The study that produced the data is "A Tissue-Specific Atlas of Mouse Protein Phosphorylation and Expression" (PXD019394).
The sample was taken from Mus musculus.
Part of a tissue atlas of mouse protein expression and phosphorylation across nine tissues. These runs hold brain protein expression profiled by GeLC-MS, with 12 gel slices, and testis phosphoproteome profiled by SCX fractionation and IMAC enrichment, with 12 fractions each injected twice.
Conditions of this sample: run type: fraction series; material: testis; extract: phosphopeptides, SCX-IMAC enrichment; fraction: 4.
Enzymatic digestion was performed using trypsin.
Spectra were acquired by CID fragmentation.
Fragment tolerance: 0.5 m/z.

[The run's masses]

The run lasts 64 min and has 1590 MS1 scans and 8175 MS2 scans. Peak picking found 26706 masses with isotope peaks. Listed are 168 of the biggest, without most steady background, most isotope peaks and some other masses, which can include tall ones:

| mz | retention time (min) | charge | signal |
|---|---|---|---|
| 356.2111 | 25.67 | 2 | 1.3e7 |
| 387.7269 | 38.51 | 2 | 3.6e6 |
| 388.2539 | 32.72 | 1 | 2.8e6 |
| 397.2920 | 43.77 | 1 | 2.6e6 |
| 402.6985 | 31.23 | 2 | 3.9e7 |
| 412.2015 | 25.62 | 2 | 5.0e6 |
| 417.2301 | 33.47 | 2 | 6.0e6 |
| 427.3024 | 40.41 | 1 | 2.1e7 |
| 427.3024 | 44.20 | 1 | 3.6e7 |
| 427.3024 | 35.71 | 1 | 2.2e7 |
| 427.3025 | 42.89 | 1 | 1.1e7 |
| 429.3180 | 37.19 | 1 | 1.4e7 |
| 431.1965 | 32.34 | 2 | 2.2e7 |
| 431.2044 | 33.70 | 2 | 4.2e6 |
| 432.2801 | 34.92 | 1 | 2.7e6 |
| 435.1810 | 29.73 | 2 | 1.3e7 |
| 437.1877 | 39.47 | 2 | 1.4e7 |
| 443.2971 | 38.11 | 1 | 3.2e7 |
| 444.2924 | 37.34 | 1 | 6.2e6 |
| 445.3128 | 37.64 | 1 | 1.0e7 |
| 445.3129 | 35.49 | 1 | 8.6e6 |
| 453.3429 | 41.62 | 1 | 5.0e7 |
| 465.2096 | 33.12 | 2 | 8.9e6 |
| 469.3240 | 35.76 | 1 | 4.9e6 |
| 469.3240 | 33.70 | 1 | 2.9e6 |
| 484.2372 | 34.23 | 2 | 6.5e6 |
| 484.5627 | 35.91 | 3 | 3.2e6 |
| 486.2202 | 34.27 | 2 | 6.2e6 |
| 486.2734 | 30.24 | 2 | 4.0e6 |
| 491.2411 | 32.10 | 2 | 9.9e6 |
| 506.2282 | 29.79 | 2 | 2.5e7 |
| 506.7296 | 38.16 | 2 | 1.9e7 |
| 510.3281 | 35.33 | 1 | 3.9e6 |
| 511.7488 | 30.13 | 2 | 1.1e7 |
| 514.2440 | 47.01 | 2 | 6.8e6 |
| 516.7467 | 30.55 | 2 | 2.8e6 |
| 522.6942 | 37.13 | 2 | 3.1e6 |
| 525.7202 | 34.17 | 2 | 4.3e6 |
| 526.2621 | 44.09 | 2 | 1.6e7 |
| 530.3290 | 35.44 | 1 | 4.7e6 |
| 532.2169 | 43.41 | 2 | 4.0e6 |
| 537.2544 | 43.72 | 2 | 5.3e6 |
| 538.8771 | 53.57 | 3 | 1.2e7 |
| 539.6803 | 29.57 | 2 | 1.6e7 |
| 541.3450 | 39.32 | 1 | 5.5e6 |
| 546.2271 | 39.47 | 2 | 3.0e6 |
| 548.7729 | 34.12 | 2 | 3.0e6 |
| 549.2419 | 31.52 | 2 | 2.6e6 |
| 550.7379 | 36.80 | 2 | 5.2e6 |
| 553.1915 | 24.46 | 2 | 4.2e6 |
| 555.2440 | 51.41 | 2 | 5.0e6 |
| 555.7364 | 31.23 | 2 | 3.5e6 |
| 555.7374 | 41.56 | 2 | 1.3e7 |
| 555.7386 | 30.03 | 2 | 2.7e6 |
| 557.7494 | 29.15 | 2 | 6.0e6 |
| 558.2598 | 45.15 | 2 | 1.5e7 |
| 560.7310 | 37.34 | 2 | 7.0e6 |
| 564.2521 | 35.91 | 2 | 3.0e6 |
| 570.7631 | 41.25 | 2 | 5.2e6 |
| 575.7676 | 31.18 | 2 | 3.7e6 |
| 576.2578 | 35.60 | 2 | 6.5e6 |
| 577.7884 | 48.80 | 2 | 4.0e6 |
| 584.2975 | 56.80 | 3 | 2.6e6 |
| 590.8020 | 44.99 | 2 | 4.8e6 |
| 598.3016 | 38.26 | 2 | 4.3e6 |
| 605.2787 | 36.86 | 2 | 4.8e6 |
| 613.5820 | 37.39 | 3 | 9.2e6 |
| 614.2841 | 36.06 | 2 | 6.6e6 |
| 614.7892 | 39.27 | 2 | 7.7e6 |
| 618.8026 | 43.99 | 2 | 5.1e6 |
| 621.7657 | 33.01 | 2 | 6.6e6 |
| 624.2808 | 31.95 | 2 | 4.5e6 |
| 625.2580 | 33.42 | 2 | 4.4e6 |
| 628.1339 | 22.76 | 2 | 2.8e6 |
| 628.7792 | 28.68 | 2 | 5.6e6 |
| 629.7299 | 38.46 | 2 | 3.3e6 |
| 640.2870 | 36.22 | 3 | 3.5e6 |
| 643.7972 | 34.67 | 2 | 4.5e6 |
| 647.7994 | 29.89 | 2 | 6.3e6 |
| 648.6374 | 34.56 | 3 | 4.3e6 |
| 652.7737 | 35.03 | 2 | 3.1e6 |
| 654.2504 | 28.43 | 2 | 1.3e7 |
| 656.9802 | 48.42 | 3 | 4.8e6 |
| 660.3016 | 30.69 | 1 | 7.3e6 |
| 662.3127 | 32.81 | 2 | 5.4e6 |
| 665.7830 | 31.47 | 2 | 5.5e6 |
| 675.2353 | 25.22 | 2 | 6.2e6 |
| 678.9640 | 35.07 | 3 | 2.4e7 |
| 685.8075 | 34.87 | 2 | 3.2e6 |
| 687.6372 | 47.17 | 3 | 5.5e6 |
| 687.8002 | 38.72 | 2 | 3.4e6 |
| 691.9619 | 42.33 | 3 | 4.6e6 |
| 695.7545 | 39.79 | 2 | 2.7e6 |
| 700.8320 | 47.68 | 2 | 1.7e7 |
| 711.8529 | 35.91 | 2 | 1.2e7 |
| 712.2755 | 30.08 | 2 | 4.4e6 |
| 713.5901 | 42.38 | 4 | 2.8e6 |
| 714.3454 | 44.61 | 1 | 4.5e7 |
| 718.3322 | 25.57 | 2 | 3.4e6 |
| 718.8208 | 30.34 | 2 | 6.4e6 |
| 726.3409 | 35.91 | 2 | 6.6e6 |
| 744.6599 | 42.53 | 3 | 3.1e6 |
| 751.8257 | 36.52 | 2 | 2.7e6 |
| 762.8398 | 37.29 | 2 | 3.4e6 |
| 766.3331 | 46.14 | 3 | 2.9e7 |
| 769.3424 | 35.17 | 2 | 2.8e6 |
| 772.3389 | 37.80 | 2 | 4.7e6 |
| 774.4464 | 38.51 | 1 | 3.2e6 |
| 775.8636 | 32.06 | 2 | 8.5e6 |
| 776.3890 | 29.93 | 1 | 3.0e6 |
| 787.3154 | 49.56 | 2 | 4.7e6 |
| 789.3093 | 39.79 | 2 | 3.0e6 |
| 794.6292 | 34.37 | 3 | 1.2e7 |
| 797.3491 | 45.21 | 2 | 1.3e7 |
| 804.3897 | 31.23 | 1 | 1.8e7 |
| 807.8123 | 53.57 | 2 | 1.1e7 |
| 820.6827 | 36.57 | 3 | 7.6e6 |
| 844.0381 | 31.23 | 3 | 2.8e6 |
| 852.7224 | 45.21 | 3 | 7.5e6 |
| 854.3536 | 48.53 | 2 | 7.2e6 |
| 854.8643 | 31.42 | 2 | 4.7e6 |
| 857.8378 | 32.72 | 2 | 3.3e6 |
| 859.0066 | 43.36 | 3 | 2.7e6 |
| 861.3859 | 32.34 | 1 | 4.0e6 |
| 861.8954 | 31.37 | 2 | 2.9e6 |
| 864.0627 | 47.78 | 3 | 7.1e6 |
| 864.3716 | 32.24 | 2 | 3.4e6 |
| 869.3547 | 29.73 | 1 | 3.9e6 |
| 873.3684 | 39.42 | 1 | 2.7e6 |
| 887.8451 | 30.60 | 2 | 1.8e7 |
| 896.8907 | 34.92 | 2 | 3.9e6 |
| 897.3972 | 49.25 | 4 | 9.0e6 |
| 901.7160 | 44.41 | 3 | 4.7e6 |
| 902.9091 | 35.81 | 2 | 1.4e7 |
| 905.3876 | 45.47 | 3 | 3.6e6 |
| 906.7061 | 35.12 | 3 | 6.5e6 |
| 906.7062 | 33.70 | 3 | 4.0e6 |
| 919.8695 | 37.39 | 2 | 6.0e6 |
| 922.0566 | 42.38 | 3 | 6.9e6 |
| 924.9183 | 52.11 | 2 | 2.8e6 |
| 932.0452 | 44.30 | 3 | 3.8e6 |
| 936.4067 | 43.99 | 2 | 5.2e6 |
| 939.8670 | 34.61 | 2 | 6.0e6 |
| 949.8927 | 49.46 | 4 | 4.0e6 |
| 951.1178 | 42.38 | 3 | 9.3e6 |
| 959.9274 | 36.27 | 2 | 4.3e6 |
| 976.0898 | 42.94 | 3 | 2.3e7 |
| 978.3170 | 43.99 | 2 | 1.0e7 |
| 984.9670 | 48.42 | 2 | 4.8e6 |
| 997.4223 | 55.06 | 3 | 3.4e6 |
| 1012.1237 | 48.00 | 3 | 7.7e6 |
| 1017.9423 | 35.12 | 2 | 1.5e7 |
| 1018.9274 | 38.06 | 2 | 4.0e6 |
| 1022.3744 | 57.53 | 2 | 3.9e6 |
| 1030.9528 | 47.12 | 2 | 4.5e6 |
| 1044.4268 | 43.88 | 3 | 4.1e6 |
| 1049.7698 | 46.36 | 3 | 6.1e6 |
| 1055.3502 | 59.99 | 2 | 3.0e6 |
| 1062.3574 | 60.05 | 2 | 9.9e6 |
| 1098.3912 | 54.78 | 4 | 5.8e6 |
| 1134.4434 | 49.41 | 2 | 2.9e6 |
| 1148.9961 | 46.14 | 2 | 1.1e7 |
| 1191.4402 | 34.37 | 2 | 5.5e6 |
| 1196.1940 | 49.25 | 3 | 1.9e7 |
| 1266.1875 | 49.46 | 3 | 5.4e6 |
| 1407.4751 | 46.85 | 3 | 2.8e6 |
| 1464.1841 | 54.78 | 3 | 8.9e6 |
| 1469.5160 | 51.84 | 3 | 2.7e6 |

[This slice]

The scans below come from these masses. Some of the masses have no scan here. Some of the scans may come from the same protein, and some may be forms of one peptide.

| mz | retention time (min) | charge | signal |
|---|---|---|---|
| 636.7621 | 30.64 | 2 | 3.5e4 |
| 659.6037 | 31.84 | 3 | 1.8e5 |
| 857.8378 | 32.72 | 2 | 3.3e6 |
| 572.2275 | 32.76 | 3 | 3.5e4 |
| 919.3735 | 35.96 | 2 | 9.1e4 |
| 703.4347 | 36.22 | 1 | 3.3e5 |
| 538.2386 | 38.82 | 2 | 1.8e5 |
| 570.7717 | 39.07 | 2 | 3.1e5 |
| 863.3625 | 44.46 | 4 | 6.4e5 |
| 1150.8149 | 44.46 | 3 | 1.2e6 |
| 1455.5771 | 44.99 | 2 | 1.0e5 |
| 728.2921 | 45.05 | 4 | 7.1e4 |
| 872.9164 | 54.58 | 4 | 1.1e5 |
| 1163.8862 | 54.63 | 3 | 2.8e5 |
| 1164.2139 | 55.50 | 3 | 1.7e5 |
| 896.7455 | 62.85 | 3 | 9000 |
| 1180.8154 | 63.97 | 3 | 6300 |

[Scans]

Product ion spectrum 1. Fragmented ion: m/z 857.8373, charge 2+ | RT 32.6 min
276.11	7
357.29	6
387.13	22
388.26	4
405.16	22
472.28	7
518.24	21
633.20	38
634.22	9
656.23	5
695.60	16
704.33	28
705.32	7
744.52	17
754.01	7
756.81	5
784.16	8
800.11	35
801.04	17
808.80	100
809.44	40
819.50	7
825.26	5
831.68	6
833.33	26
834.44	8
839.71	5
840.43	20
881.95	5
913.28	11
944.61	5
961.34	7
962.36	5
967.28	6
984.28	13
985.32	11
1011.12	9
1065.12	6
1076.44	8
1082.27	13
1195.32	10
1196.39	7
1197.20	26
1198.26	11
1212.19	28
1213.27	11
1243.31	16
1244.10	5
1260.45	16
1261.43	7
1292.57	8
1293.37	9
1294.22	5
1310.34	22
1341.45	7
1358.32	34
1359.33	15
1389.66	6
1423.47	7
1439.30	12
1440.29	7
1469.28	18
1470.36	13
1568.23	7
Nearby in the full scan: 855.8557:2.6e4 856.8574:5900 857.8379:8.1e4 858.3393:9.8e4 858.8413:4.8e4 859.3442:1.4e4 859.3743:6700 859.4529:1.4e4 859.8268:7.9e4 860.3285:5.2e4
Best candidate: NLEDS(ph)DQEADIEEK [99%]
From: Single-pass membrane and coiled-coil domain-containing protein 2 (Smco2, Q9DA21)
Matched peaks:
276.11 y(2)
357.29 b(3)
387.13 y(3)-H2O
388.26 y(3)-H2O isotope
405.16 y(3)
518.24 y(4)
633.20 y(5)
634.22 y(5) isotope
656.23 b(6)-H3PO4
704.33 y(6)
705.32 y(6) isotope
744.52 y(12)++
754.01 b(6)
784.16 b(7)-H3PO4
808.80 parent-H3PO4++
833.33 y(7)
834.44 y(7) isotope
913.28 b(8)-H3PO4
961.34 y(8)
962.36 y(8) isotope
984.28 b(9)-H3PO4
1011.12 b(8)
1065.12 b(9)-NH3
1076.44 y(9)
1082.27 b(9)
1197.20 b(10)
1198.26 b(10) isotope
1243.31 y(10)
1260.45 y(11)-H3PO4
1261.43 y(11)-H3PO4 isotope
1293.37 b(11)-NH3
1294.22 b(11)-NH3 isotope
1310.34 b(11)
1341.45 b(12)-H3PO4
1358.32 y(11)
1359.33 y(11) isotope
1389.66 y(12)-H3PO4
1439.30 b(12)
1440.29 b(12) isotope

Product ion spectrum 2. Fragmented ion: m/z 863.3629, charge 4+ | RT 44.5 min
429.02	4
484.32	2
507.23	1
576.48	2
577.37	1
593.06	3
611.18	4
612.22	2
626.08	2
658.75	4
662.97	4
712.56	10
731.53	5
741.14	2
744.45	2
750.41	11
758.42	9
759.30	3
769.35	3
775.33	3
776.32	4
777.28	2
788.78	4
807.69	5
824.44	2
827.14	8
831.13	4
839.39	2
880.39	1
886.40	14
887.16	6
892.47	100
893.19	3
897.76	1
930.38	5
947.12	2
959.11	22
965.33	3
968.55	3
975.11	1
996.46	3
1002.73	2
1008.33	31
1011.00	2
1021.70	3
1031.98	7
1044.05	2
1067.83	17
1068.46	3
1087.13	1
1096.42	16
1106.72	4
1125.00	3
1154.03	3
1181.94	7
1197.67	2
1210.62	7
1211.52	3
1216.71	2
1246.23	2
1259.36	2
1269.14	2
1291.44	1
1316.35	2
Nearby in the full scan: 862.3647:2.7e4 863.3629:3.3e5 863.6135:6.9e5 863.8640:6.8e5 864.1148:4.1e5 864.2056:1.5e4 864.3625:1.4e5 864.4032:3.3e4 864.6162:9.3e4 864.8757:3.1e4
Best candidate: AAQSAFSIPSAGGGGGPYGSQDS(ph)VHSS(ph)PEDSVGAR [15%]; alternatively AAQSAFSIPSAGGGGGPYGS(ph)QDSVHSS(ph)PEDSVGAR [15%]; alternatively AAQSAFSIPSAGGGGGPYGSQDSVHSS(ph)PEDS(ph)VGAR [10%]; alternatively AAQSAFSIPSAGGGGGPYGSQDS(ph)VHSSPEDS(ph)VGAR [10%]
From: E3 ubiquitin-protein ligase ZNRF2 (Znrf2, Q71FD5), if the peptide is right
Matched peaks for the leading candidate:
429.02 b(5)
712.56 y(19)+++
750.41 y(21)+++
758.42 b(8)-H2O
776.32 b(8)
777.28 b(8) isotope
788.78 b(18)++
886.40 y(27)-H2O+++
892.47 y(27)+++
959.11 y(29)+++
1008.33 y(30)+++
1067.83 y(19)++
1096.42 y(20)++
1125.00 y(21)++
1181.94 y(23)++
1210.62 y(24)++

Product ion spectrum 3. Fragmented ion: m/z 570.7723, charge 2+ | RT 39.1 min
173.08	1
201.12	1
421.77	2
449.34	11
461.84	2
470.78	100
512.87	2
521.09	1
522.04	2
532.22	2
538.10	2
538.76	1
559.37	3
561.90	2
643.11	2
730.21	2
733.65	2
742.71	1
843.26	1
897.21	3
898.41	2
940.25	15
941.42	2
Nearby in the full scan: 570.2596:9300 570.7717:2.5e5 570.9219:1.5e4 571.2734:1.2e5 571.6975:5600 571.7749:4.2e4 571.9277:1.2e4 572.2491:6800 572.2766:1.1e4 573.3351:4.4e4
Best candidate: SLPLSS(ph)PTMK [65%]; alternatively SLPLSSPT(ph)MK [20%]
From: Ankyrin repeat and KH domain containing 1 (Ankhd1, E9PUR0)
Matched peaks for the leading candidate:
173.08 a(2)
461.84 y(8)-H2O++
470.78 y(8)++
730.21 y(6)
940.25 y(8)
941.42 y(8) isotope

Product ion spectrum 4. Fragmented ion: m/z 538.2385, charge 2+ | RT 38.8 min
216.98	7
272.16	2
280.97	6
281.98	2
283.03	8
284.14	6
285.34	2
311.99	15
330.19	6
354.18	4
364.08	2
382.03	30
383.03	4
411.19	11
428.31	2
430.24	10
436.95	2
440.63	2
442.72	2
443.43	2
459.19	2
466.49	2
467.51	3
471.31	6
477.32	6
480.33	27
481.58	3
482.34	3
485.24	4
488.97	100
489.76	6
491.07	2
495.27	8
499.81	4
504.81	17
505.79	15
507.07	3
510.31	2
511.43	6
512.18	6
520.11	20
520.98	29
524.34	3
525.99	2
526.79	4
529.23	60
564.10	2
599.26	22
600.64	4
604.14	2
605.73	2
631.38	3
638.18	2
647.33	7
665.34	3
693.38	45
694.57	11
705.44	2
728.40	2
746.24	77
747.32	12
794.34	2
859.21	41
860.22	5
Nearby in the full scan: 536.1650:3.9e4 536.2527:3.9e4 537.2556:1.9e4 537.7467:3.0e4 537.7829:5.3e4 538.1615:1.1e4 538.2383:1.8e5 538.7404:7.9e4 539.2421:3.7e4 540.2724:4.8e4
Best candidate: DTIFSTS(ph)PK [99%]
From: Ubiquitin carboxyl-terminal hydrolase 36 (Usp36, B1AQJ2)
Matched peaks:
216.98 b(2)
311.99 b(3)-H2O
330.19 b(3)
411.19 y(3)
430.24 y(7)++
459.19 b(4)-H2O
477.32 b(4)
488.97 parent-H3PO4++
495.27 y(4)-NH3
512.18 y(4)
529.23 parent-H2O++
564.10 b(5)
599.26 y(5)
647.33 b(6)-H2O
665.34 b(6)
746.24 y(6)
747.32 y(6) isotope
859.21 y(7)
860.22 y(7) isotope

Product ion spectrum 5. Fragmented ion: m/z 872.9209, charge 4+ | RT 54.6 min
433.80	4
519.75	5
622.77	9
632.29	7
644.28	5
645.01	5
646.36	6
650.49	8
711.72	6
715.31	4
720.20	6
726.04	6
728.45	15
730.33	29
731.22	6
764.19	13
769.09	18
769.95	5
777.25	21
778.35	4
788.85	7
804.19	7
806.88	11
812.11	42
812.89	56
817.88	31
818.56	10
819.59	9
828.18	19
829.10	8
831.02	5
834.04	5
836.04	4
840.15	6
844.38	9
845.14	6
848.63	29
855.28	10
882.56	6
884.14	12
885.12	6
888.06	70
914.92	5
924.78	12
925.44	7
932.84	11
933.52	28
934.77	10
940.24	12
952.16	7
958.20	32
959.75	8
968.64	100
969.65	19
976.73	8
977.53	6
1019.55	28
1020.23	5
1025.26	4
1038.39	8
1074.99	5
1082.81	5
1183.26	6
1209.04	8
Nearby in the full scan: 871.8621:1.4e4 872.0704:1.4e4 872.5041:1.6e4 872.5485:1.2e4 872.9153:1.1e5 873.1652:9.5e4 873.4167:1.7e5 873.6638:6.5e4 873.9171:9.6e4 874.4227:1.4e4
Best candidate: SVS(ph)PS(ph)PLPLSSNNIAQISNGQQLMSQPQLHR [50%]; alternatively S(ph)VS(ph)PSPLPLSSNNIAQISNGQQLMSQPQLHR [15%]; alternatively S(ph)VSPS(ph)PLPLSSNNIAQISNGQQLMSQPQLHR [10%]
From: Kinesin-like protein KIF23 (Kif23, E9Q5G3), if the peptide is right
Matched peaks for the leading candidate:
650.49 y(5)
715.31 b(6)
730.33 b(7)-H3PO4
731.22 b(7)-H3PO4 isotope
764.19 b(15)-H3PO4++
769.09 y(13)++
812.89 b(15)++
817.88 y(22)+++
828.18 b(7) or b(16)-H3PO4++
848.63 parent-H3PO4++++
888.06 y(24)+++
925.44 b(8)
932.84 y(16)++
958.20 y(26)+++
968.64 y(17)++
1038.39 b(9)

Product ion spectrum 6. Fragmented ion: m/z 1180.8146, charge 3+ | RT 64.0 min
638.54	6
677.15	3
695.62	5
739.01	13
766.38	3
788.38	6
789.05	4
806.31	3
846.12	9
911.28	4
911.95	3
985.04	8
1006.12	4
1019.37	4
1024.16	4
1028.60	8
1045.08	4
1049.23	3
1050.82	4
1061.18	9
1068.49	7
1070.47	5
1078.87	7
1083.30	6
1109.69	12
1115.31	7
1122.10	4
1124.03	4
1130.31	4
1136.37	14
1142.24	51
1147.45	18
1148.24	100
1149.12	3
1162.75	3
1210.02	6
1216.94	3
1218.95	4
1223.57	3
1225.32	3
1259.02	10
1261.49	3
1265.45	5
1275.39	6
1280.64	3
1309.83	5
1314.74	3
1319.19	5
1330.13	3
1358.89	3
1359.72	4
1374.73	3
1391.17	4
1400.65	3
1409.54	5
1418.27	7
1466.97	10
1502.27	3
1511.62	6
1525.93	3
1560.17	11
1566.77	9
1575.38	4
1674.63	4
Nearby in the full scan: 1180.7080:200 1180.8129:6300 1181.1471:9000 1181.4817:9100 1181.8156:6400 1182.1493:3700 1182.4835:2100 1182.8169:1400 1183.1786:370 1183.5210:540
Best candidate: YEEGESEAES(ph)ITS(ph)FMDVSNPFHQLYDTVR [70%]; alternatively YEEGESEAESIT(ph)S(ph)FMDVSNPFHQLYDTVR [15%]; alternatively YEEGESEAES(ph)IT(ph)SFMDVSNPFHQLYDTVR [10%]
From: Protein polybromo-1 (Pbrm1, F8VQD1)
Matched peaks for the leading candidate:
739.01 y(12)++
766.38 y(6)
806.31 b(7)-H2O
846.12 y(14)++
985.04 y(16)++
1068.49 y(17)++
1148.24 parent-H3PO4+++
1210.02 y(20)-H3PO4++
1259.02 y(20)++
1374.73 y(23)-H3PO4++
1418.27 y(24)-H3PO4++
1466.97 y(24)++
1560.17 y(26)++

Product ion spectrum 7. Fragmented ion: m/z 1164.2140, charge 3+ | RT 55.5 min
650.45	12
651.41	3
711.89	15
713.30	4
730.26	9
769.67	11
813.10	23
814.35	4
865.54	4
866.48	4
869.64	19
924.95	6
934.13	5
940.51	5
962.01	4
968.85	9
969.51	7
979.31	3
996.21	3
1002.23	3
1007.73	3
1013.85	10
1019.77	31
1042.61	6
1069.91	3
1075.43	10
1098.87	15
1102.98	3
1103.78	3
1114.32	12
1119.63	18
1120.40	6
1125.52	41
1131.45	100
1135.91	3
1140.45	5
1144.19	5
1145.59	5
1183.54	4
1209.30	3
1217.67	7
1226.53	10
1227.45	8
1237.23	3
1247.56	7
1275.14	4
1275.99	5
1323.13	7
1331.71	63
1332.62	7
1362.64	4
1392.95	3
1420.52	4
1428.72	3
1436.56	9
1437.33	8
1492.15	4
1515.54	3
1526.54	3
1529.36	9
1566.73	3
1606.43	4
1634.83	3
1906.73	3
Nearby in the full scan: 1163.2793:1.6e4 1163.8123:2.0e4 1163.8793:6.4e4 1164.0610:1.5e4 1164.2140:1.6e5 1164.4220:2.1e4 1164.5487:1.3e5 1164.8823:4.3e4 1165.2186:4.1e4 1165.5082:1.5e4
Best candidate: S(ph)VS(ph)PSPLPLSSNNIAQISN(deam)GQQLMSQPQLHR as its M+1 isotope [90%]
From: Kinesin-like protein KIF23 (Kif23, E9Q5G3)
Matched peaks:
650.45 y(5)
651.41 y(5) isotope
711.89 y(12)++
730.26 b(7)-H3PO4
769.67 y(13)++
813.10 b(15)++ or y(14)++
865.54 y(7)
869.64 y(15)++
940.51 b(9)-H3PO4
968.85 y(17)++
1013.85 b(20)-H3PO4++ or y(28)-H2O+++
1019.77 y(28)+++
1075.43 y(29)+++
1114.32 b(11)-H3PO4
1125.52 b(10)
1131.45 parent-H3PO4+++
1226.53 y(22)++
1247.56 b(23)++
1331.71 y(24)++
1436.56 y(26)++

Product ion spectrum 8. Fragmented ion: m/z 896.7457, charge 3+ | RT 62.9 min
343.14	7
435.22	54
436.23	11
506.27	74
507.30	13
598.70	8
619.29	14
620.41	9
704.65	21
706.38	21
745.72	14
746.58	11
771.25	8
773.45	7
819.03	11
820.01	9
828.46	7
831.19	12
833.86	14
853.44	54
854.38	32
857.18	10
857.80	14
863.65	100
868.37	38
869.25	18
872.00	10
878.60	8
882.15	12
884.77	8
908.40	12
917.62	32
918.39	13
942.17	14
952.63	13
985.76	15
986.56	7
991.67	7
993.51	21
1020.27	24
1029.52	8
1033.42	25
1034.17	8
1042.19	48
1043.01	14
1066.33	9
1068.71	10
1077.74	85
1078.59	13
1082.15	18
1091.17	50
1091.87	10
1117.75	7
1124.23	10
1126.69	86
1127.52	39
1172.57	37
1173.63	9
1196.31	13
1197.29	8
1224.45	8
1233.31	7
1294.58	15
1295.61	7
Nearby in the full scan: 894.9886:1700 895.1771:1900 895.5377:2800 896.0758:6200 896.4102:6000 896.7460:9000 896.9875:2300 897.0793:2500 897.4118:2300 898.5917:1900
Best candidate: DARPPS(ph)S(ph)PPMPVIDNVFSLAPYR as its M+2 isotope [99%]
From: Uncharacterized protein C15orf39 homolog (Q3TEI4)
Matched peaks:
343.14 b(3)
435.22 y(3)
436.23 y(3) isotope
506.27 y(4)
507.30 y(4) isotope
619.29 y(5)
704.65 b(13)-H3PO4++
706.38 y(6)
773.45 b(7)-H3PO4
819.03 b(15)-H3PO4++
853.44 y(7)
854.38 y(7) isotope
857.80 y(22)+++
863.65 parent-H3PO4+++
908.40 y(16)++ or b(16)-H2O++
917.62 b(16)++
942.17 b(17)-H3PO4++
952.63 y(8)
985.76 b(18)-H3PO4++
1042.19 b(19)-H3PO4++
1077.74 b(20)-H3PO4++
1082.15 b(19)-H2O++
1091.17 b(19)++
1124.23 y(19)++
1126.69 b(20)++
1172.57 y(20)++
1196.31 b(10)
1197.29 b(10) isotope
1294.58 y(11) or b(12)-H3PO4

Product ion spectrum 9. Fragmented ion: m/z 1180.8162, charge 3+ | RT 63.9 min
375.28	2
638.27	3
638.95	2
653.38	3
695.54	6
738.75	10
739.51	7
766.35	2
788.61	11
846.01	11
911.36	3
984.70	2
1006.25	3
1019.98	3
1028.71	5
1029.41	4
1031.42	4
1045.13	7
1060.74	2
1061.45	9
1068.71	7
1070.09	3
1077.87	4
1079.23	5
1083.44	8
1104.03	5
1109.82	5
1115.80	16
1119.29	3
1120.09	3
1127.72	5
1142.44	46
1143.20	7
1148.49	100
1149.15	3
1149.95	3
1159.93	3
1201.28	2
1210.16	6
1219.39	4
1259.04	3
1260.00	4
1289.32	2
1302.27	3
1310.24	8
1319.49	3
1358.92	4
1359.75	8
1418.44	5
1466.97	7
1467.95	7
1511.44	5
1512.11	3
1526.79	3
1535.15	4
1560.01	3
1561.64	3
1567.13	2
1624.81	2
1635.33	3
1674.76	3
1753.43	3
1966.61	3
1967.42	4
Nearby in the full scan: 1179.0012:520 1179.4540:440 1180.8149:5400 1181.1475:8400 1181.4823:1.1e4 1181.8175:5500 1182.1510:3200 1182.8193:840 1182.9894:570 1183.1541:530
Best candidate: YEEGESEAES(ph)ITS(ph)FMDVSNPFHQLYDTVR [45%]; alternatively YEEGESEAES(ph)IT(ph)SFMDVSNPFHQLYDTVR [35%]; alternatively YEEGESEAESIT(ph)S(ph)FMDVSNPFHQLYDTVR [5%]
From: Protein polybromo-1 (Pbrm1, F8VQD1)
Matched peaks for the leading candidate:
375.28 y(3)
653.38 y(5)
738.75 y(12)++
766.35 y(6)
788.61 y(13)++
846.01 y(14)++
911.36 y(15)++
1031.42 y(8)
1068.71 y(17)++
1070.09 y(18)-H3PO4++
1083.44 y(27)+++
1119.29 y(18)++
1148.49 parent-H3PO4+++
1210.16 y(20)-H3PO4++
1259.04 y(20)++
1310.24 y(22)-H3PO4++
1511.44 y(26)-H3PO4++
1624.81 y(27)++
1966.61 b(17)-H3PO4
1967.42 b(17)-H3PO4 isotope

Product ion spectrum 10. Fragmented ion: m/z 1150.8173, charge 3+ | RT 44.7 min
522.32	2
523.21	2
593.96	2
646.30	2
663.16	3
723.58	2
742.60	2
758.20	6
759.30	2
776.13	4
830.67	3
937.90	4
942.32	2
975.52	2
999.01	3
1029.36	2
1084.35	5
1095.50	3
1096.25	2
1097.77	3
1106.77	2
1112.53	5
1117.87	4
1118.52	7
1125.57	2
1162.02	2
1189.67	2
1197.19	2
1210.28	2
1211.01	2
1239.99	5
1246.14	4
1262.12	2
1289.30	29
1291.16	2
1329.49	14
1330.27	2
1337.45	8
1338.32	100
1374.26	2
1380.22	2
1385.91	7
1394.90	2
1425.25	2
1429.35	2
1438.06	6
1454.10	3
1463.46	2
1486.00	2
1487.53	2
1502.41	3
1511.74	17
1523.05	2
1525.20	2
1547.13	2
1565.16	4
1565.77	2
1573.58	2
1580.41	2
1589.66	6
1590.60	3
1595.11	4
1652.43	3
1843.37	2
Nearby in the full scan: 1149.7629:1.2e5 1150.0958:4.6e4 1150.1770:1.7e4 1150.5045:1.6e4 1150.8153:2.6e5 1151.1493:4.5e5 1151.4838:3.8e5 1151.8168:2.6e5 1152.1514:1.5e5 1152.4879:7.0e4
Best candidate: AAQSAFSIPSAGGGGGPYGSQDS(ph)VHSS(ph)PEDSVGAR [35%]; alternatively AAQSAFSIPSAGGGGGPYGS(ph)QDSVHSS(ph)PEDSVGAR [15%]; alternatively AAQSAFSIPSAGGGGGPYGSQDSVHS(ph)S(ph)PEDSVGAR [10%]; alternatively AAQSAFSIPSAGGGGGPYGSQDS(ph)VHS(ph)SPEDSVGAR [5%]
From: E3 ubiquitin-protein ligase ZNRF2 (Znrf2, Q71FD5), if the peptide is right
Matched peaks for the leading candidate:
646.30 b(7)-NH3
663.16 b(7)
758.20 b(8)-H2O
759.30 b(8)-H2O isotope
776.13 b(8)
937.90 y(17)++
942.32 b(10)-H2O
1084.35 y(10)
1096.25 y(20)++
1210.28 y(24)++
1246.14 y(25)++
1262.12 b(27)-H3PO4++
1289.30 y(26)++ or y(27)-H3PO4++
1329.49 y(27)-NH3++ or y(27)-H2O++
1338.32 y(27)++
1438.06 y(29)++
1511.74 y(30)++
1525.20 b(31)++
1589.66 b(34)-H3PO4++

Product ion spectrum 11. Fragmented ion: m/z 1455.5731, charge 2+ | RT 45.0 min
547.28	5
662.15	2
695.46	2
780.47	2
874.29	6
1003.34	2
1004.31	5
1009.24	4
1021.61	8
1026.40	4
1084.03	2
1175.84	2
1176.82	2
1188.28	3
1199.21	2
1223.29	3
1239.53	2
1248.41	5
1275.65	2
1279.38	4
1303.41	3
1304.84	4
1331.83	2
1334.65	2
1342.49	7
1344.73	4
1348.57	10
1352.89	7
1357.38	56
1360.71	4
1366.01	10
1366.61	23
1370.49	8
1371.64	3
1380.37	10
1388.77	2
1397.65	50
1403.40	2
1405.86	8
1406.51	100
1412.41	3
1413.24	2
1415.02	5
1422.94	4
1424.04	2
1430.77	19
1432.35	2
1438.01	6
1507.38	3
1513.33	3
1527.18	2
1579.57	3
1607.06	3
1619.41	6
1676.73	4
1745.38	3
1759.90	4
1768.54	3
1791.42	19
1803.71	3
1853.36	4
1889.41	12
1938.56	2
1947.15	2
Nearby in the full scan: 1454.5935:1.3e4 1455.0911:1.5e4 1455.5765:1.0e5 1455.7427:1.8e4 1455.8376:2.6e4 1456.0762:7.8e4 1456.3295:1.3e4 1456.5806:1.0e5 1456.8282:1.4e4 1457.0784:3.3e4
Best candidate: MGQAGS(ph)TIS(ph)NSHAQPFDFPDDSQNAK [40%]; alternatively MGQAGST(ph)IS(ph)NSHAQPFDFPDDSQNAK [15%]; alternatively MGQAGS(ph)TISNS(ph)HAQPFDFPDDSQNAK [10%]; alternatively MGQAGS(ph)T(ph)ISNSHAQPFDFPDDSQNAK [10%]
From: Gap junction alpha-1 protein (Gja1, P23242), if the peptide is right
Matched peaks for the leading candidate:
547.28 y(5)
662.15 y(6)
874.29 y(8)
1003.34 y(9)-H2O
1004.31 y(9)-NH3
1009.24 b(10)-H3PO4
1021.61 y(9)
1248.41 y(23)-H3PO4++
1303.41 a(12)
1380.37 y(12)
1406.51 parent-H3PO4++
1432.35 b(14)-H3PO4
1513.33 b(14)-NH3
1579.57 y(14)
1676.73 b(16)-H3PO4
1791.42 b(17)-H3PO4
1803.71 y(16)
1889.41 b(17)
1938.56 b(18)-H3PO4

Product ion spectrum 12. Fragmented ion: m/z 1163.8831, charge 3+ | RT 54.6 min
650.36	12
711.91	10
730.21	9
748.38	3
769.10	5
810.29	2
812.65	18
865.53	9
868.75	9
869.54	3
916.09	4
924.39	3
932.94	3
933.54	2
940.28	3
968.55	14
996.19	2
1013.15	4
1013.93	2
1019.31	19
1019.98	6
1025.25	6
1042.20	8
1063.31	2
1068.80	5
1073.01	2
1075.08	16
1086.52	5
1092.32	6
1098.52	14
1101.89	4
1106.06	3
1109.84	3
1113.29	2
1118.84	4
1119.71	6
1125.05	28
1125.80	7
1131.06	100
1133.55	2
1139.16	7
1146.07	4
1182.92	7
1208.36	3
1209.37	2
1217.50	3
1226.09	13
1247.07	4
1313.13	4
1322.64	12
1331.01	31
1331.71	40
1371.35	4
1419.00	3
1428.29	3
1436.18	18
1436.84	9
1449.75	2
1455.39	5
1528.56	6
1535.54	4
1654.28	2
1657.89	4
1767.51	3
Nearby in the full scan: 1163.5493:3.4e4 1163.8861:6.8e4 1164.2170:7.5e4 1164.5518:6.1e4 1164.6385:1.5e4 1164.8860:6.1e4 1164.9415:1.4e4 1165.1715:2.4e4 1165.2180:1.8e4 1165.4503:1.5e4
Best candidate: SVS(ph)PS(ph)PLPLSSNNIAQISNGQQLMSQPQLHR as its M+1 isotope [65%]; alternatively S(ph)VS(ph)PSPLPLSSNNIAQISNGQQLMSQPQLHR as its M+1 isotope [20%]; alternatively S(ph)VSPS(ph)PLPLSSNNIAQISNGQQLMSQPQLHR as its M+1 isotope [10%]
From: Kinesin-like protein KIF23 (Kif23, E9Q5G3)
Matched peaks for the leading candidate:
650.36 y(5)
711.91 y(12)++
730.21 b(7)-H3PO4
769.10 y(13)++
810.29 b(7)-H2O
812.65 y(14)++ or b(15)++
865.53 y(7)
932.94 y(16)++
968.55 y(17)++
1131.06 parent-H3PO4+++
1139.16 y(20)++
1182.92 y(21)++
1226.09 y(22)++
1247.07 b(23)++
1322.64 y(24)-H2O++ or y(24)-NH3++
1331.01 y(24)++
1371.35 b(26)-H3PO4++
1436.18 y(26)++
1657.89 b(30)++

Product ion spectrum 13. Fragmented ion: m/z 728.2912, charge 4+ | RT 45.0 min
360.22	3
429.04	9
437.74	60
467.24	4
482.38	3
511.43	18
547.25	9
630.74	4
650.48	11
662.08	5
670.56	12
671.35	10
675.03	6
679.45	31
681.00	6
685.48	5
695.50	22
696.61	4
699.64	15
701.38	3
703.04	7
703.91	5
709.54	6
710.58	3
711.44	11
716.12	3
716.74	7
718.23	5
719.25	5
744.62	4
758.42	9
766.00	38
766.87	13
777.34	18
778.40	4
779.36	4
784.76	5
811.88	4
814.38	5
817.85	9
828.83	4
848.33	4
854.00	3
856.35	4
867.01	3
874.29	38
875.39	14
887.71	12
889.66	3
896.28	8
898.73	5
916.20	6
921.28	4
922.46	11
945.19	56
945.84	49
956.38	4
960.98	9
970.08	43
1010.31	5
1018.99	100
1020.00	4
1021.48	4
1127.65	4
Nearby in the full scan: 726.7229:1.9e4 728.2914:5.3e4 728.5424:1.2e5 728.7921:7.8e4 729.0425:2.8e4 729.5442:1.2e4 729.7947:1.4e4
Best candidate: MGQAGS(ph)TISNS(ph)HAQPFDFPDDSQNAK [25%]; alternatively MGQAGS(ph)TIS(ph)NSHAQPFDFPDDSQNAK [20%]; alternatively MGQAGST(ph)ISNS(ph)HAQPFDFPDDSQNAK [10%]; alternatively MGQAGS(ph)T(ph)ISNSHAQPFDFPDDSQNAK [10%]
From: Gap junction alpha-1 protein (Gja1, P23242), if the peptide is right
Matched peaks for the leading candidate:
437.74 y(8)++
511.43 y(9)++
547.25 y(5)
716.74 b(14)-H3PO4++
766.00 b(14)++
777.34 y(7)
778.40 y(7) isotope
814.38 b(15)++
856.35 y(8)-H2O
874.29 y(8)
875.39 y(8) isotope
887.71 b(16)++
945.19 b(17)++
970.08 b(18)-H3PO4++
1018.99 b(18)++
1021.48 y(9)

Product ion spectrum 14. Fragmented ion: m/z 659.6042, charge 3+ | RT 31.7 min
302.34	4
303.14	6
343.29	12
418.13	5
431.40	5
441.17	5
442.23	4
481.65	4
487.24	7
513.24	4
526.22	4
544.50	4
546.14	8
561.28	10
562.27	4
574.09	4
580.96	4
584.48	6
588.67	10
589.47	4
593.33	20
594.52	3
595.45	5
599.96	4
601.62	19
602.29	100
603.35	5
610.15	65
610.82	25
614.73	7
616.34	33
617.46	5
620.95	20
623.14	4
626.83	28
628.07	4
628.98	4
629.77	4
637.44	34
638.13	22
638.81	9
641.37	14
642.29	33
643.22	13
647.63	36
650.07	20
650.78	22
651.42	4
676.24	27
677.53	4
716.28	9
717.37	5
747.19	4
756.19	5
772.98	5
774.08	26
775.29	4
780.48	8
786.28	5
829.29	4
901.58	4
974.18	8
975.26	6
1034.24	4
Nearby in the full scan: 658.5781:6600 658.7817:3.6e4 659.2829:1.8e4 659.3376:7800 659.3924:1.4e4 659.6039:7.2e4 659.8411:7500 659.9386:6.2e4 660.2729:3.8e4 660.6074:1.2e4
Best candidate: AYS(ph)GSDLPSGTGSGGGGADGAR [65%]; alternatively AYSGS(ph)DLPSGTGSGGGGADGAR [20%]
From: E3 ubiquitin-protein ligase ZNRF2 (Znrf2, Q71FD5)
Matched peaks for the leading candidate:
303.14 y(3)
418.13 y(4)
481.65 y(12)++
546.14 y(6) or b(5)
593.33 y(15)-H2O++
602.29 y(15)++
610.15 b(14)-H3PO4++
626.83 parent-H3PO4+++
638.81 b(15)-H3PO4++
642.29 y(8)-H2O
643.22 y(8)-H2O isotope
676.24 b(7)-H3PO4
716.28 y(17)++ or b(16)++
756.19 b(7)-H2O
774.08 b(7)
786.28 y(10)-H2O

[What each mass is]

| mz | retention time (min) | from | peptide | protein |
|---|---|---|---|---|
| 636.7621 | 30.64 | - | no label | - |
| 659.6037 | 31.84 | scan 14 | AYS(ph)GSDLPSGTGSGGGGADGAR (site uncertain) | Znrf2 |
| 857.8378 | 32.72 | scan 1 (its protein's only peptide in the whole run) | NLEDS(ph)DQEADIEEK | Smco2 (rests on one peptide) |
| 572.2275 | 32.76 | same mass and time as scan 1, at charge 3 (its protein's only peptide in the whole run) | NLEDS(ph)DQEADIEEK | Smco2 (rests on one peptide) |
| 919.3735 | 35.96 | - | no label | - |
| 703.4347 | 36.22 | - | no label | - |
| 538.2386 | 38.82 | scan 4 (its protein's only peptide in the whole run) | DTIFSTS(ph)PK | Usp36 (rests on one peptide) |
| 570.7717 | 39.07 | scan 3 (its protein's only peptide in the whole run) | SLPLSS(ph)PTMK (site uncertain) | Ankhd1 (rests on one peptide) |
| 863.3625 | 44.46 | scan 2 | AAQSAFSIPSAGGGGGPYGSQDS(ph)VHSS(ph)PEDSVGAR (only a guess) | Znrf2, if the peptide is right |
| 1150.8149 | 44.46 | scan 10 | AAQSAFSIPSAGGGGGPYGSQDS(ph)VHSS(ph)PEDSVGAR (only a guess) | Znrf2, if the peptide is right |
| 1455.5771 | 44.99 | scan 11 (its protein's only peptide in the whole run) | MGQAGS(ph)TIS(ph)NSHAQPFDFPDDSQNAK (only a guess) | Gja1, if the peptide is right (rests on one peptide) |
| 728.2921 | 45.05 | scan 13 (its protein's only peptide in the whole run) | MGQAGS(ph)TISNS(ph)HAQPFDFPDDSQNAK (only a guess) | Gja1, if the peptide is right (rests on one peptide) |
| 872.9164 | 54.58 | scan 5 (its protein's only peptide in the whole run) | SVS(ph)PS(ph)PLPLSSNNIAQISNGQQLMSQPQLHR (uncertain) | Kif23, if the peptide is right (rests on one peptide) |
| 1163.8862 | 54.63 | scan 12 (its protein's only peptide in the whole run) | SVS(ph)PS(ph)PLPLSSNNIAQISNGQQLMSQPQLHR as its M+1 isotope (site uncertain) | Kif23 (rests on one peptide) |
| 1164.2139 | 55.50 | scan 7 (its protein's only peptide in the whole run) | S(ph)VS(ph)PSPLPLSSNNIAQISN(deam)GQQLMSQPQLHR as its M+1 isotope | Kif23 (rests on one peptide) |
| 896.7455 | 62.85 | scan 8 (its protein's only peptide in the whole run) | DARPPS(ph)S(ph)PPMPVIDNVFSLAPYR as its M+2 isotope | Uncharacterized protein C15orf39 homolog (Q3TEI4) (rests on one peptide) |
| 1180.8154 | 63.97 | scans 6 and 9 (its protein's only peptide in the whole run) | YEEGESEAES(ph)ITS(ph)FMDVSNPFHQLYDTVR (site uncertain) | Pbrm1 (rests on one peptide) |